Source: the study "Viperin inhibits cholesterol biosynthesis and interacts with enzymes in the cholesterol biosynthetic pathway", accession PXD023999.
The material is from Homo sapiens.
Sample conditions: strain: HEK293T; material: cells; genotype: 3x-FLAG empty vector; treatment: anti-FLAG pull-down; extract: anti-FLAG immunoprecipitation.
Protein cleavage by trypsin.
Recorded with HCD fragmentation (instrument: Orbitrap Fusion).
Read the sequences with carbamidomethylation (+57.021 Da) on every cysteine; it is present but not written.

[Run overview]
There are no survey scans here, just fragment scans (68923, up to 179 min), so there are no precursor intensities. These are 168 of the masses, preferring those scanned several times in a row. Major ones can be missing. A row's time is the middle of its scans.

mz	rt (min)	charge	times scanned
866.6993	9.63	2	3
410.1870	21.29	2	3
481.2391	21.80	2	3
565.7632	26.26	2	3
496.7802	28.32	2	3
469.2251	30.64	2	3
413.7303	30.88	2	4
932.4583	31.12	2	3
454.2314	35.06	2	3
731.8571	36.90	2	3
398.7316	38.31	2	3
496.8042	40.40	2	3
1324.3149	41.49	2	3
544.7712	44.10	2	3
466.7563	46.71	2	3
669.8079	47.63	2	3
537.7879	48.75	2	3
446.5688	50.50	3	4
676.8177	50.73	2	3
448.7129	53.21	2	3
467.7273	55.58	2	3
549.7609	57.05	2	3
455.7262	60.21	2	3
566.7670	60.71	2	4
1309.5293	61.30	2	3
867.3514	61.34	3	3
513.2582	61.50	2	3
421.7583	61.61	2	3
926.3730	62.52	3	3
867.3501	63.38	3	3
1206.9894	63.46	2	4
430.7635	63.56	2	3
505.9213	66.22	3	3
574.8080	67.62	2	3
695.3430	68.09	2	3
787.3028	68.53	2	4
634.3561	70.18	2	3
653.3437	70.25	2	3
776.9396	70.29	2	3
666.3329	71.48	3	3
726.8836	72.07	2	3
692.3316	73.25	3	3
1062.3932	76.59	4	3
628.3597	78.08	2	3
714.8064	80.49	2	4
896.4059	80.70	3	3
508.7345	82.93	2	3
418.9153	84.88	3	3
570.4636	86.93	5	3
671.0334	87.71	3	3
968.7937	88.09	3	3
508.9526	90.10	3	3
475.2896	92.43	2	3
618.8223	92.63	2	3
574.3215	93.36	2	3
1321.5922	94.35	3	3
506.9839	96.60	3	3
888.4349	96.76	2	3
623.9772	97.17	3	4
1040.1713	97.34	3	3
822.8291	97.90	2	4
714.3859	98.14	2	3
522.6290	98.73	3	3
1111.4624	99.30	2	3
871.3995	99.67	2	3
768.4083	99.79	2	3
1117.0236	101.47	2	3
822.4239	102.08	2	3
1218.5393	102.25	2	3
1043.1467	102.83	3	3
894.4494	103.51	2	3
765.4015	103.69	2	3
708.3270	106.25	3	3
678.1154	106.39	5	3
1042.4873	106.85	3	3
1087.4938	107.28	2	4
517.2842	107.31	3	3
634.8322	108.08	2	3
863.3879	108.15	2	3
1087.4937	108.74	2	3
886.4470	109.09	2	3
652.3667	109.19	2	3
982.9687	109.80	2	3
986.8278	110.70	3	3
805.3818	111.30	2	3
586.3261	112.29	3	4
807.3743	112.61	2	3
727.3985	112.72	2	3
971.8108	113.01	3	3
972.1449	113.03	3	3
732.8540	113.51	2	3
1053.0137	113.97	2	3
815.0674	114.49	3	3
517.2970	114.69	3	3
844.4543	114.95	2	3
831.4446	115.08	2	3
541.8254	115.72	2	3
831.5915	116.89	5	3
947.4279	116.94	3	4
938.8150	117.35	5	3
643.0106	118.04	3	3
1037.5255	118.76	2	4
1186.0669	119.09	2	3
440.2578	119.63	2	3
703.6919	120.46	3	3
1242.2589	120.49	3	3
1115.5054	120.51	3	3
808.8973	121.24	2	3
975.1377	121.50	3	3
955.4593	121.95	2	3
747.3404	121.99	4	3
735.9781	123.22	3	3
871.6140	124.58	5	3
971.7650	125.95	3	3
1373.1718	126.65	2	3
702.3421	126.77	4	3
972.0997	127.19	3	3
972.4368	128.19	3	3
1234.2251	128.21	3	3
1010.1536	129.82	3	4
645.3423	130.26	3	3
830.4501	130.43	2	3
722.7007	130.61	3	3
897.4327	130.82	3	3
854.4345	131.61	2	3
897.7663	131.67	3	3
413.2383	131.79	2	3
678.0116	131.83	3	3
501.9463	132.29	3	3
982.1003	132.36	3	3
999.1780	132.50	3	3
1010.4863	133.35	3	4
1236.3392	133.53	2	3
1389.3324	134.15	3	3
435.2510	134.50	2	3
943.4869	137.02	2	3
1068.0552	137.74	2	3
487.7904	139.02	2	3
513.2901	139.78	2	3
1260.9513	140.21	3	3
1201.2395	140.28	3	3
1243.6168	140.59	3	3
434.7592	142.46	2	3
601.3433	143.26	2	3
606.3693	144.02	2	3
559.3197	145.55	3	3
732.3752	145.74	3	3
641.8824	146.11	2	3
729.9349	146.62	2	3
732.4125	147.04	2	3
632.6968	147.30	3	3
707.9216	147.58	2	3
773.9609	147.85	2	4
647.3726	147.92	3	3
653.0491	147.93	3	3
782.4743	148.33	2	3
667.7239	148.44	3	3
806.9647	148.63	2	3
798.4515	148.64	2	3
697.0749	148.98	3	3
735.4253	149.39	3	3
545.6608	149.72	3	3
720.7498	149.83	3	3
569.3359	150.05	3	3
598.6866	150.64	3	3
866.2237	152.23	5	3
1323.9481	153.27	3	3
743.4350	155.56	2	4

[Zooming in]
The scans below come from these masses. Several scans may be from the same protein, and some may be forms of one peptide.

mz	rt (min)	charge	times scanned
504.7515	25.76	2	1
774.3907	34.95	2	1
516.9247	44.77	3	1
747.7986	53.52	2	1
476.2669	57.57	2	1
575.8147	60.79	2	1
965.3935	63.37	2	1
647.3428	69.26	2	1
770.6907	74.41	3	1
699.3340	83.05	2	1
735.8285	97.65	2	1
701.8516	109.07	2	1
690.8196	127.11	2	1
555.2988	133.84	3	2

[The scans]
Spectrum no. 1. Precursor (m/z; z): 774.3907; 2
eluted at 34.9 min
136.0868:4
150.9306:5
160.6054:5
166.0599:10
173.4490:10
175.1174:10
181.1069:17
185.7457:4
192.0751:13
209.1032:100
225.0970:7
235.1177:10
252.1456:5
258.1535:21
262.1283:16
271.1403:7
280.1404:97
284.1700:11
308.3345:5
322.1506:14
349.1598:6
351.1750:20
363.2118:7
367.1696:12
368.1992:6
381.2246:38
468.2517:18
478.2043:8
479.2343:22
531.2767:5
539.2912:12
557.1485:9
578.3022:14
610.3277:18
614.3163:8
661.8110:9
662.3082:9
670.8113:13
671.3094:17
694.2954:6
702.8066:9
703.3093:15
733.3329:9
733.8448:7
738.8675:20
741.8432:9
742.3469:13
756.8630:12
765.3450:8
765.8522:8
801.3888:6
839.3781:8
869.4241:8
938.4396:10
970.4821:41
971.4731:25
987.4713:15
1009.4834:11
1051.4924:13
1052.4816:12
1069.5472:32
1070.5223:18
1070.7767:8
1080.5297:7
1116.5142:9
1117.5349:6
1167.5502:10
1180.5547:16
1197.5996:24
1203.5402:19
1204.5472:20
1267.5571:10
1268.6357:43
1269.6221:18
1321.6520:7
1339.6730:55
Peak labels: 284.1700 y_2; 381.2246 y_3; 468.2517 y_4; 539.2912 y_5; 610.3277 y_6; 869.4241 y_8; 970.4821 y_9; 1069.5472 y_10; 1197.5996 y_11; 1268.6357 y_12; 1339.6730 y_13; 738.8675 y_14^2; 209.1032 b_2; 280.1404 b_3; 351.1750 b_4; 479.2343 b_5; 578.3022 b_6; 839.3781 b_8; 938.4396 b_9; 1009.4834 b_10; 1080.5297 b_11; 1167.5502 b_12; 363.2118 y_3-H2O; 1321.6520 y_13-H2O; 262.1283 b_3-H2O; 181.1069 a_2; 252.1456 a_3; 235.1177 internal PH; 271.1403 internal AAQ; 322.1506 internal SPH
Ranked matches:
1. AHAAQVTCVAASPHK [near certain, 99%]
Protein: Methylosome protein WDR77 (WDR77, Q9BQA1)

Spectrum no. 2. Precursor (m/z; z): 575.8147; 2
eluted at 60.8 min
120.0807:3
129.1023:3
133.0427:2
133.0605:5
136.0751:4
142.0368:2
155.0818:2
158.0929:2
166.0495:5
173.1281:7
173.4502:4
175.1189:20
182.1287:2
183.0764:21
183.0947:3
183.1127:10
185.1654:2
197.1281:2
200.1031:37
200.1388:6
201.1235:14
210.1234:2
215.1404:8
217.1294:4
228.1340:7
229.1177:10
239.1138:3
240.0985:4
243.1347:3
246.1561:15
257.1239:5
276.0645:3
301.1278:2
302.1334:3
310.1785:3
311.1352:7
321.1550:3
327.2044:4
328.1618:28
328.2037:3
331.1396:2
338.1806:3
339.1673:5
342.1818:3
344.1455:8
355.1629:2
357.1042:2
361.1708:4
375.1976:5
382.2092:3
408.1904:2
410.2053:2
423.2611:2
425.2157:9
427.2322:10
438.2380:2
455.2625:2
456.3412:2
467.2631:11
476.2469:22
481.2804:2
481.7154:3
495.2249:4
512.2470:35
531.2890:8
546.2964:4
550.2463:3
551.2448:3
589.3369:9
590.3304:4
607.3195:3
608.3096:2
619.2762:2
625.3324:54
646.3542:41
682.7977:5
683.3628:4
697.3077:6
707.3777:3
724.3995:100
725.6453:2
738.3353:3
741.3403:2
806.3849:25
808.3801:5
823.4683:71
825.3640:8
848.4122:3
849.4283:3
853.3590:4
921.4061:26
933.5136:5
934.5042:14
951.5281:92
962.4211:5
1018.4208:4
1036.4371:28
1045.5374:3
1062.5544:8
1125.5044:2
Peak labels: 175.1189 y_1; 338.1806 y_2; 425.2157 y_3; 512.2470 y_4; 625.3324 y_5; 724.3995 y_6; 823.4683 y_7; 951.5281 y_8; 200.1031 b_2; 328.1618 b_3; 427.2322 b_4; 158.0929 y_1-NH3; 321.1550 y_2-NH3; 408.1904 y_3-NH3; 495.2249 y_4-NH3; 607.3195 y_5-H2O; 608.3096 y_5-NH3; 707.3777 y_6-NH3; 933.5136 y_8-H2O; 934.5042 y_8-NH3; 467.2631 y_8-H2O^2; 1062.5544 y_9-NH3; 531.2890 y_9-H2O^2; 183.0764 b_2-NH3; 311.1352 b_3-NH3; 410.2053 b_4-NH3; 173.1281 internal LS-CO; 183.1127 internal LS-H2O; 200.1388 internal QV-CO; 201.1235 internal LS; 228.1340 internal QV; 257.1239 internal QQ; 327.2044 internal QVV; 455.2625 internal QQVV; 136.0751 imm. Y
Ranked matches:
1. AQQVVLSSYR [near certain, 99%]
Protein: Methylosome protein WDR77 (WDR77, Q9BQA1)

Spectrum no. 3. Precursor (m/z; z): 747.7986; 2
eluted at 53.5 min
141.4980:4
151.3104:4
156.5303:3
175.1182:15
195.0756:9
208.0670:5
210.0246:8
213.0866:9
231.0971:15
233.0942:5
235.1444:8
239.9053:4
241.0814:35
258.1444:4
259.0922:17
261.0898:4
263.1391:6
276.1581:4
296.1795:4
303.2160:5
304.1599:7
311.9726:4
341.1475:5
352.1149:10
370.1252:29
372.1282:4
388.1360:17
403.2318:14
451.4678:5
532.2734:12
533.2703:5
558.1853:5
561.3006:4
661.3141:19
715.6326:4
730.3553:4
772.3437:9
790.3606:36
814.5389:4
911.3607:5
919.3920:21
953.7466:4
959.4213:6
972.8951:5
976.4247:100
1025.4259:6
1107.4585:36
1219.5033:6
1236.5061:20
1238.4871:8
Peak labels: 175.1182 y_1; 304.1599 y_2; 403.2318 y_3; 532.2734 y_4; 661.3141 y_5; 790.3606 y_6; 919.3920 y_7; 976.4247 y_8; 1107.4585 y_9; 1236.5061 y_10; 259.0922 b_2; 388.1360 b_3; 772.3437 y_6-H2O; 241.0814 b_2-H2O; 370.1252 b_3-H2O; 558.1853 b_5-H2O; 231.0971 a_2; 233.0942 internal EM-CO; 261.0898 internal EM
Ranked matches:
1. EEEMGEEEEVER [near certain, 99%]
Protein: Chromodomain-helicase-DNA-binding protein 4 (CHD4, Q14839)

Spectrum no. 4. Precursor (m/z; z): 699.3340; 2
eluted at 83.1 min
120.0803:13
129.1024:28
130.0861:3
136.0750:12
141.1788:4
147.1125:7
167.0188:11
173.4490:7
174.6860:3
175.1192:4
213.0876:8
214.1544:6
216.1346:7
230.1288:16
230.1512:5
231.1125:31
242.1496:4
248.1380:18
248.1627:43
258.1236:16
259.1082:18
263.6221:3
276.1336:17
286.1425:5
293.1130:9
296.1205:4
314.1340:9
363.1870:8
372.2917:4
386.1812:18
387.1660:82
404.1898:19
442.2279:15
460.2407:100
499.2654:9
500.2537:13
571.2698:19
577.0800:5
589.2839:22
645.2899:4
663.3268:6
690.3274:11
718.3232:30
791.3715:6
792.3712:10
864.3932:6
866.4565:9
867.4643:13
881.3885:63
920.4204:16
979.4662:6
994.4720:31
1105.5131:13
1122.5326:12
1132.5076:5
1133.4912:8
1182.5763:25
Peak labels: 147.1125 y_1; 248.1627 y_2; 363.1870 y_3; 460.2407 y_4; 589.2839 y_5; 718.3232 y_6; 881.3885 y_7; 994.4720 y_8; 1122.5326 y_9; 276.1336 b_2; 404.1898 b_3; 129.1024 y_1-H2O; 130.0861 y_1-NH3; 230.1512 y_2-H2O; 442.2279 y_4-H2O; 571.2698 y_5-H2O; 286.1425 y_5-H2O^2; 1105.5131 y_9-NH3; 258.1236 b_2-H2O; 259.1082 b_2-NH3; 386.1812 b_3-H2O; 387.1660 b_3-NH3; 499.2654 b_4-H2O; 500.2537 b_4-NH3; 791.3715 b_6-H2O; 920.4204 b_7-H2O; 248.1380 a_2; 690.3274 precursor-H2O^2; 213.0876 internal PD; 214.1544 internal QL-CO; 242.1496 internal QL; 293.1130 internal YE; 314.1340 internal PDT; 120.0803 imm. F; 136.0750 imm. Y
Ranked matches:
1. QFQLYEEPDTK [near certain, 99%]
Protein: A-kinase anchor protein 8 (AKAP8, O43823)

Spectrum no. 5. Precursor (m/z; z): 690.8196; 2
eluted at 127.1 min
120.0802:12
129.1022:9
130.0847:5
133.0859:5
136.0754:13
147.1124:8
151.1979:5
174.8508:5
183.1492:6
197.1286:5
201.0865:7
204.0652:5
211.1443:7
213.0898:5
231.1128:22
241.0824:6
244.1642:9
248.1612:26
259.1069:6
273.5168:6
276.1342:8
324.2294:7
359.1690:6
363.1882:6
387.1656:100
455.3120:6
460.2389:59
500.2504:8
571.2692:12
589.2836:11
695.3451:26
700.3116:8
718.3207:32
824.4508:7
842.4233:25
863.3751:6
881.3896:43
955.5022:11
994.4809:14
Against scan 4, the neutral mass is about 17.03 Da lighter. Shared peaks include that scan's y_1, y_2, y_3, y_4, y_5, y_6, y_7 and y_8. Shifted by that mass: that scan's b_2 to 259.1069, b_3 to 387.1656.
Peak labels: 147.1124 y_1; 248.1612 y_2; 363.1882 y_3; 460.2389 y_4; 589.2836 y_5; 718.3207 y_6; 881.3896 y_7; 994.4809 y_8; 259.1069 b_2; 387.1656 b_3; 500.2504 b_4; 129.1022 y_1-H2O; 130.0847 y_1-NH3; 571.2692 y_5-H2O; 700.3116 y_6-H2O; 863.3751 y_7-H2O; 231.1128 a_2; 359.1690 a_3; 276.1342 internal FQ; 120.0802 imm. F; 136.0754 imm. Y
Ranked matches:
1. (-17.03)-QFQLYEEPDTK [near certain, 99%]
Protein: A-kinase anchor protein 8 (AKAP8, O43823)

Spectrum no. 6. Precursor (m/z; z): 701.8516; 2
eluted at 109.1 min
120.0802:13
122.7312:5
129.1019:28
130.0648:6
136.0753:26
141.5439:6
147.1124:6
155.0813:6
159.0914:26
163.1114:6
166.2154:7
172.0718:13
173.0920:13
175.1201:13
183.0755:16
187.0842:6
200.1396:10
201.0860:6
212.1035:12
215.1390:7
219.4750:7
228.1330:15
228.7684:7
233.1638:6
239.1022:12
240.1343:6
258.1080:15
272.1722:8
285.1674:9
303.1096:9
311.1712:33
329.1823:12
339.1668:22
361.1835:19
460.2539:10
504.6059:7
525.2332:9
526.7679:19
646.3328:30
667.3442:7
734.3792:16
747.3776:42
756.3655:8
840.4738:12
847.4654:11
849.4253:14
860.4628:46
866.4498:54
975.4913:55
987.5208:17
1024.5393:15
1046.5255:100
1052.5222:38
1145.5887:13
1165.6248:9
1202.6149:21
Peak labels: 175.1201 y_1; 361.1835 y_3; 460.2539 y_4; 646.3328 y_5; 747.3776 y_6; 860.4628 y_7; 975.4913 y_8; 1046.5255 y_9; 1145.5887 y_10; 1202.6149 y_11; 201.0860 b_2; 258.1080 b_3; 183.0755 b_2-H2O; 339.1668 b_4-H2O; 525.2332 b_6-H2O; 173.0920 a_2; 215.1390 internal LT; 228.1330 internal AGV; 159.0914 imm. W
Ranked matches:
1. EAGVADLTWVGER [near certain, 99%]
Protein: Methylosome protein WDR77 (WDR77, Q9BQA1)

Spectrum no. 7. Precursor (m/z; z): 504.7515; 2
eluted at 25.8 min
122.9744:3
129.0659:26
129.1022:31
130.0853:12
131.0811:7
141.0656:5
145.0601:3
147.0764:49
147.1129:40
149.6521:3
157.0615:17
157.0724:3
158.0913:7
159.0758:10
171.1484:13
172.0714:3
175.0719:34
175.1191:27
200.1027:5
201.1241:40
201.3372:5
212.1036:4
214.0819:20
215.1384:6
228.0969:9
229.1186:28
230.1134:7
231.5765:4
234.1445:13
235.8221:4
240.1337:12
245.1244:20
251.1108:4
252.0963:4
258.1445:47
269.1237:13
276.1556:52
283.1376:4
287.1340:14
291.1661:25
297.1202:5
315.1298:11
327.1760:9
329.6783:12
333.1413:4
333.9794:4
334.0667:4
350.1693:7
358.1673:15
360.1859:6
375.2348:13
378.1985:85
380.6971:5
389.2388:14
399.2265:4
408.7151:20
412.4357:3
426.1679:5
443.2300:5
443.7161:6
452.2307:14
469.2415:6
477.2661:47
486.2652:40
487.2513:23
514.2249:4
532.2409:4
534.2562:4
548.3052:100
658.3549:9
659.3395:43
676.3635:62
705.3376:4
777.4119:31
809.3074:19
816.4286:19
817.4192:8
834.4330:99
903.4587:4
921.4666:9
Peak labels: 147.1129 y_1; 234.1445 y_2; 291.1661 y_3; 378.1985 y_4; 477.2661 y_5; 548.3052 y_6; 676.3635 y_7; 777.4119 y_8; 834.4330 y_9; 921.4666 y_10; 175.0719 b_2; 333.1413 b_4; 532.2409 b_6; 129.1022 y_1-H2O; 130.0853 y_1-NH3; 360.1859 y_4-H2O; 658.3549 y_7-H2O; 659.3395 y_7-NH3; 329.6783 y_7-H2O^2; 380.6971 y_8-NH3^2; 816.4286 y_9-H2O; 408.7151 y_9-H2O^2; 903.4587 y_10-H2O; 452.2307 y_10-H2O^2; 157.0615 b_2-H2O; 214.0819 b_3-H2O; 315.1298 b_4-H2O; 514.2249 b_6-H2O; 147.0764 a_2; 131.0811 internal GT-CO; 141.0656 internal GT-H2O; 145.0601 internal SG; 159.0758 internal GT; 200.1027 internal QA; 212.1036 internal TQ-H2O; 230.1134 internal TQ; 240.1337 internal AVS-H2O; 258.1445 internal AVS; 269.1237 internal GTQ-H2O; 287.1340 internal GTQ
Ranked matches:
1. SSGTQAVSGSK [near certain, 99%]
Protein: Methylosome protein WDR77 (WDR77, Q9BQA1)

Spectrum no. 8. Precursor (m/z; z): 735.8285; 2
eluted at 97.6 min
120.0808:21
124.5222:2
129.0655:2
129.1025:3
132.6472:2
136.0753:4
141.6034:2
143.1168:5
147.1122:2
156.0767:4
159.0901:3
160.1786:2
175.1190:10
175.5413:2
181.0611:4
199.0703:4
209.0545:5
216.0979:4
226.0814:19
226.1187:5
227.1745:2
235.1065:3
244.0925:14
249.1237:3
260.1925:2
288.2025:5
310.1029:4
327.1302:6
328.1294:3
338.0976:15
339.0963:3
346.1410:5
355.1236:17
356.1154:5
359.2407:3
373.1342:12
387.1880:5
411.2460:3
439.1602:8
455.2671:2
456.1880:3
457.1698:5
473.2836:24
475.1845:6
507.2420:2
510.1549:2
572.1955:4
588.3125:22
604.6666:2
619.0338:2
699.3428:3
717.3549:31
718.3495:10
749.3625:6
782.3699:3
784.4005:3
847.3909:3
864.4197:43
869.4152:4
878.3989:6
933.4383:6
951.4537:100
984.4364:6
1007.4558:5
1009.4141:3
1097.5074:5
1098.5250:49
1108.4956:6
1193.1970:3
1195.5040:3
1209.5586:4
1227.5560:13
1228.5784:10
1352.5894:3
Peak labels: 175.1190 y_1; 288.2025 y_2; 359.2407 y_3; 473.2836 y_4; 588.3125 y_5; 717.3549 y_6; 864.4197 y_7; 951.4537 y_8; 1098.5250 y_9; 1227.5560 y_10; 244.0925 b_2; 373.1342 b_3; 699.3428 y_6-H2O; 847.3909 y_7-NH3; 933.4383 y_8-H2O; 1209.5586 y_10-H2O; 226.0814 b_2-H2O; 355.1236 b_3-H2O; 216.0979 a_2; 235.1065 internal FS; 120.0808 imm. F
Ranked matches:
1. ENEFSFEDNAIR [near certain, 99%]
Protein: Chromodomain-helicase-DNA-binding protein 4 (CHD4, Q14839) (or a close relative)

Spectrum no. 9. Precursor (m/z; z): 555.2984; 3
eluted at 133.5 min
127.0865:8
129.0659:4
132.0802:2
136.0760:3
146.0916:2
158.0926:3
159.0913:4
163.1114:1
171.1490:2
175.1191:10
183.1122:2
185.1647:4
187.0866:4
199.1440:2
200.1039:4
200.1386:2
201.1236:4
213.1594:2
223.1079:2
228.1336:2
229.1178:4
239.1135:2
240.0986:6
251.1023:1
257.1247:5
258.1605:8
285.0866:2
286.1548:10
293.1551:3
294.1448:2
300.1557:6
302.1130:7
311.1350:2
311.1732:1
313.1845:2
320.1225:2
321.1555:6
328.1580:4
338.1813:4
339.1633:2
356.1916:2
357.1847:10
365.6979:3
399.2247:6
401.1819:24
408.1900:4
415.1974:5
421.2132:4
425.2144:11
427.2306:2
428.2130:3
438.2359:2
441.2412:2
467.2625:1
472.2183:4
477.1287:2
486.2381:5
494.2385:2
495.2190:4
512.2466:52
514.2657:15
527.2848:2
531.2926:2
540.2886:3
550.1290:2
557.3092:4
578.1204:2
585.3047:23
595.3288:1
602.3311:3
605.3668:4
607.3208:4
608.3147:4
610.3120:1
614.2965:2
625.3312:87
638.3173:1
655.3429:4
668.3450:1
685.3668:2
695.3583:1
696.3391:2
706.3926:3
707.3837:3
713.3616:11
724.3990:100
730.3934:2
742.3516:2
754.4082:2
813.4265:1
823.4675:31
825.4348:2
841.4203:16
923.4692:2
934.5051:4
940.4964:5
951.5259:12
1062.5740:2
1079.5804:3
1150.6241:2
Compared with scan 2, the neutral mass is about 513.26 Da heavier. The peaks in common include that scan's y_1, y_2, y_3, y_4, y_5, y_6, y_7 and y_8. Moved by the same mass: scan 2's b_2 to 713.3616 (b_6 here), b_3 to 841.4203 (b_7 here), b_4 to 940.4964 (b_8 here).
Peak labels: 175.1191 y_1; 338.1813 y_2; 425.2144 y_3; 512.2466 y_4; 625.3312 y_5; 724.3990 y_6; 823.4675 y_7; 951.5259 y_8; 1079.5804 y_9; 1150.6241 y_10; 286.1548 b_2; 401.1819 b_3; 514.2657 b_4; 585.3047 b_5; 713.3616 b_6; 841.4203 b_7; 940.4964 b_8; 158.0926 y_1-NH3; 321.1555 y_2-NH3; 408.1900 y_3-NH3; 494.2385 y_4-H2O; 495.2190 y_4-NH3; 607.3208 y_5-H2O; 706.3926 y_6-H2O; 934.5051 y_8-NH3; 467.2625 y_8-H2O^2; 531.2926 y_9-H2O^2; 695.3583 b_6-H2O; 696.3391 b_6-NH3; 923.4692 b_8-NH3; 258.1605 a_2; 557.3092 a_5; 685.3668 a_6; 813.4265 a_7; 171.1490 internal VV-CO; 183.1122 internal LS-H2O; 185.1647 internal VL-CO; 199.1440 internal VV; 200.1039 internal AQ; 200.1386 internal QV-CO; 201.1236 internal LS; 213.1594 internal VL; 223.1079 internal SY-CO; 228.1336 internal QV; 229.1178 internal DL; 251.1023 internal SY; 257.1247 internal QQ; 300.1557 internal DLA; 302.1130 internal WD; 313.1845 internal LAQ; 356.1916 internal QQV; 415.1974 internal WDL; 427.2306 internal AQQV; 428.2130 internal DLAQ; 486.2381 internal WDLA; 136.0760 imm. Y; 159.0913 imm. W
Ranked matches:
1. VWDLAQQVVLSSYR [near certain, 99%]
Protein: Methylosome protein WDR77 (WDR77, Q9BQA1)

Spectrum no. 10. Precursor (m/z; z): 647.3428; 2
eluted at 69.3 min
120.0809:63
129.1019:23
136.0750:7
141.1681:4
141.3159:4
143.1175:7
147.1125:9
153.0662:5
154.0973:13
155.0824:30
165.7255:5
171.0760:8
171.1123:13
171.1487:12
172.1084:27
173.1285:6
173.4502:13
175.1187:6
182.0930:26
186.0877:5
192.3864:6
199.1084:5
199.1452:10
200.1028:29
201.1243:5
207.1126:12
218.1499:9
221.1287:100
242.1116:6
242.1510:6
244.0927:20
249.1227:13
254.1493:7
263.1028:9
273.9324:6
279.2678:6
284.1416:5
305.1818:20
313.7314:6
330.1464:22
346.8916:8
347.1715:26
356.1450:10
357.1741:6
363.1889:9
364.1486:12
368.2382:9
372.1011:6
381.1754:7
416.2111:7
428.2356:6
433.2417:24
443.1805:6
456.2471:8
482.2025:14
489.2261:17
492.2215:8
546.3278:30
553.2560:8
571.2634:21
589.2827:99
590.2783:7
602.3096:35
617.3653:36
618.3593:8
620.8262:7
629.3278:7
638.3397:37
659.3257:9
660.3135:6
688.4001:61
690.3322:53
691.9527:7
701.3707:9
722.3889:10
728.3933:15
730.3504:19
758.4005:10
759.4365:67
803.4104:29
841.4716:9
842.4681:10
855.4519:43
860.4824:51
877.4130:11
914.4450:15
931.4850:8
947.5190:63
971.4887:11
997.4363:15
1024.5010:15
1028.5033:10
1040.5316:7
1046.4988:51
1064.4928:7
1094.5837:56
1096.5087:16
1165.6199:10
Peak labels: 147.1125 y_1; 218.1499 y_2; 305.1818 y_3; 433.2417 y_4; 546.3278 y_5; 617.3653 y_6; 688.4001 y_7; 759.4365 y_8; 860.4824 y_9; 947.5190 y_10; 1094.5837 y_11; 1165.6199 y_12; 200.1028 b_2; 347.1715 b_3; 129.1019 y_1-H2O; 201.1243 y_2-NH3; 416.2111 y_4-NH3; 842.4681 y_9-H2O; 182.0930 b_2-H2O; 330.1464 b_3-NH3; 730.3504 b_8-H2O; 971.4887 b_10-H2O; 172.1084 a_2; 638.3397 precursor-H2O^2; 242.1510 internal LQ; 120.0809 imm. F
Ranked matches:
1. QAFSTAAALQSAK [near certain, 99%]
Protein: TBC1 domain family member 4 (TBC1D4, O60343)
Apparently also in the isolation window: TFDQLTPEESK/2 at m/z 647.81, with 249.1227 b_2; 363.1889 y_3; 364.1486 b_3; 589.2827 y_5; 690.3322 y_6; 803.4104 y_7; 1046.4988 y_9

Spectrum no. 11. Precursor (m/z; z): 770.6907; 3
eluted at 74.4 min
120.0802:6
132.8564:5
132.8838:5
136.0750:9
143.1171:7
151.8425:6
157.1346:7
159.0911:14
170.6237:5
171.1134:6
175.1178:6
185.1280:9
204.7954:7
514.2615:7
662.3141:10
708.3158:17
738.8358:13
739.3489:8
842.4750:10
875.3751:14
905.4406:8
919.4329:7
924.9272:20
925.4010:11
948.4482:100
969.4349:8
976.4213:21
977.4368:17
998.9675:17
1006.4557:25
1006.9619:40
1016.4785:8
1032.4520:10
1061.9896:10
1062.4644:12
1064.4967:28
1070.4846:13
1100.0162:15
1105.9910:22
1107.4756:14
Compared with scan 3, the neutral mass is about 815.47 Da heavier. Shared peaks include that scan's y_1, y_8 and y_9.
Peak labels: 175.1178 y_1; 976.4213 y_8; 1107.4756 y_9; 875.3751 y_14^2; 924.9272 y_15^2; 1006.4557 y_16^2; 1070.4846 y_17^2; 1105.9910 y_18^2; 171.1134 b_2; 514.2615 y_4-H2O; 143.1171 a_2; 136.0750 imm. Y; 1006.9619 y_16^2+i
Ranked matches:
1. VAQYVVREEEMGEEEEVER [very likely, 90%]
Protein: Chromodomain-helicase-DNA-binding protein 4 (CHD4, Q14839)

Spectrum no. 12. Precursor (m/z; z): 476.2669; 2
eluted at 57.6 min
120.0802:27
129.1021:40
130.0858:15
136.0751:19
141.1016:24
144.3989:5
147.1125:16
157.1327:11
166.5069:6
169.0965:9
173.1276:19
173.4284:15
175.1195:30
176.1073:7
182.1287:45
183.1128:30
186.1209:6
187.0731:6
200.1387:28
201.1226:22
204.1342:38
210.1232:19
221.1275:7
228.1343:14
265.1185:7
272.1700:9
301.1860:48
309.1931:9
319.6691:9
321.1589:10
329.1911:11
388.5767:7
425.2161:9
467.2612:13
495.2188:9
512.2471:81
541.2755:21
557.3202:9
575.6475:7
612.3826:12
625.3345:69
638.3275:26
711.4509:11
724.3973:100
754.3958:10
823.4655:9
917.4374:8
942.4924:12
Against scan 2, the neutral mass is about 199.10 Da lighter. The peaks in common include scan 2's y_1, y_3, y_4, y_5, y_6 and y_7. Moved by the same mass: that scan's b_4 to 228.1343 (b_2 here).
Peak labels: 175.1195 y_1; 425.2161 y_3; 512.2471 y_4; 625.3345 y_5; 724.3973 y_6; 823.4655 y_7; 228.1343 b_2; 321.1589 y_2-NH3; 495.2188 y_4-NH3; 210.1232 b_2-H2O; 309.1931 b_3-H2O; 200.1387 a_2; 467.2612 precursor-H2O^2; 173.1276 internal LS-CO; 183.1128 internal LS-H2O; 201.1226 internal LS; 136.0751 imm. Y
Ranked matches:
1. QVVLSSYR [near certain, 99%]
Protein: Methylosome protein WDR77 (WDR77, Q9BQA1)

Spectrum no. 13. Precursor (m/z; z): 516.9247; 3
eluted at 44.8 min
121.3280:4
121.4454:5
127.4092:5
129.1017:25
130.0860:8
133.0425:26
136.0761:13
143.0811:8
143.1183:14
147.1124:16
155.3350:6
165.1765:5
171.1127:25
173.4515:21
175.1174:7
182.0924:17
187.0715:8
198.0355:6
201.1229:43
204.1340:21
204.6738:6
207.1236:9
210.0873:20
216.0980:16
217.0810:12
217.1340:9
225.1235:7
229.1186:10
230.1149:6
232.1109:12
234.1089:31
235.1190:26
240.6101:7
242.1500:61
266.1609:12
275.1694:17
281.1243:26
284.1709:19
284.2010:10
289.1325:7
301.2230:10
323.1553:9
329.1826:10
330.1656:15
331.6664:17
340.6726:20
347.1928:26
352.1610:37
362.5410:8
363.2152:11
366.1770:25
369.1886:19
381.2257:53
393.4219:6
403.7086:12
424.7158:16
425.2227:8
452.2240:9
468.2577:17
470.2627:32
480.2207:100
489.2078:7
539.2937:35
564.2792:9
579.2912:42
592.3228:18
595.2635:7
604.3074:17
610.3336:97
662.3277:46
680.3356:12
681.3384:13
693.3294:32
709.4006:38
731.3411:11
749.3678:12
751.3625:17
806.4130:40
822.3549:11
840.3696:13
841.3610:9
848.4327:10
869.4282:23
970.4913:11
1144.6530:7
Peak labels: none
Ranked matches: no peptide assigned

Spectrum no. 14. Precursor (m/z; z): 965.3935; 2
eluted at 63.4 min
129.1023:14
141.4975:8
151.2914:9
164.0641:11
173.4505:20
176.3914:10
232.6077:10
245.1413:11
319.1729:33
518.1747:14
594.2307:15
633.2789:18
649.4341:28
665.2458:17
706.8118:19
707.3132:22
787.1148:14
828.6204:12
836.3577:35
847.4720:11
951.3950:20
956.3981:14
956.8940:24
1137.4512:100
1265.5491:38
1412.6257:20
Peak labels: 319.1729 y_3; 594.2307 y_5; 707.3132 y_6; 836.3577 y_7; 951.3950 y_8; 1137.4512 y_10; 1265.5491 y_11; 633.2789 y_11^2; 1412.6257 y_12; 706.8118 y_12^2; 518.1747 b_5; 665.2458 b_6; 956.3981 precursor-H2O^2; 956.8940 precursor-NH3^2
Ranked matches:
1. SGDEEFKGEDELCDSGR [near certain, 99%]
Protein: A-kinase anchor protein 8 (AKAP8, O43823)

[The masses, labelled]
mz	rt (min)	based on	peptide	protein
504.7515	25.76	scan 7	SSGTQAVSGSK	WDR77
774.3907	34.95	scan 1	AHAAQVTCVAASPHK	WDR77
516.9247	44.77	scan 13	unassigned	-
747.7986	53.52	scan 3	EEEMGEEEEVER	CHD4
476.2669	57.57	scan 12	QVVLSSYR	WDR77
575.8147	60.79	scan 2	AQQVVLSSYR	WDR77
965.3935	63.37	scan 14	SGDEEFKGEDELCDSGR	AKAP8
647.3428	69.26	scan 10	QAFSTAAALQSAK	TBC1D4
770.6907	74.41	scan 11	VAQYVVREEEMGEEEEVER	CHD4
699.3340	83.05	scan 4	QFQLYEEPDTK	AKAP8
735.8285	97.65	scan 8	ENEFSFEDNAIR	CHD4 (or a close relative)
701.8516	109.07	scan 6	EAGVADLTWVGER	WDR77
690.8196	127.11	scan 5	(-17.03)-QFQLYEEPDTK	AKAP8
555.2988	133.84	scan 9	VWDLAQQVVLSSYR	WDR77

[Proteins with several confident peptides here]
- Scans 1, 2, 6, 7, 9 and 12: 6 peptides of Methylosome protein WDR77 (WDR77, Q9BQA1). These scans cover residues 80-92, 135-145 and 151-179 of its 342 residues.
- Scans 3, 8 and 11: 3 peptides of Chromodomain-helicase-DNA-binding protein 4 (CHD4, Q14839). These scans cover residues 818-829 and 1282-1300 of its 1912 residues. 1 of the peptides could also come from a close relative.
- Scans 4, 5 and 14: 2 peptides of A-kinase anchor protein 8 (AKAP8, O43823). These scans cover residues 307-317 and 339-355 of its 692 residues.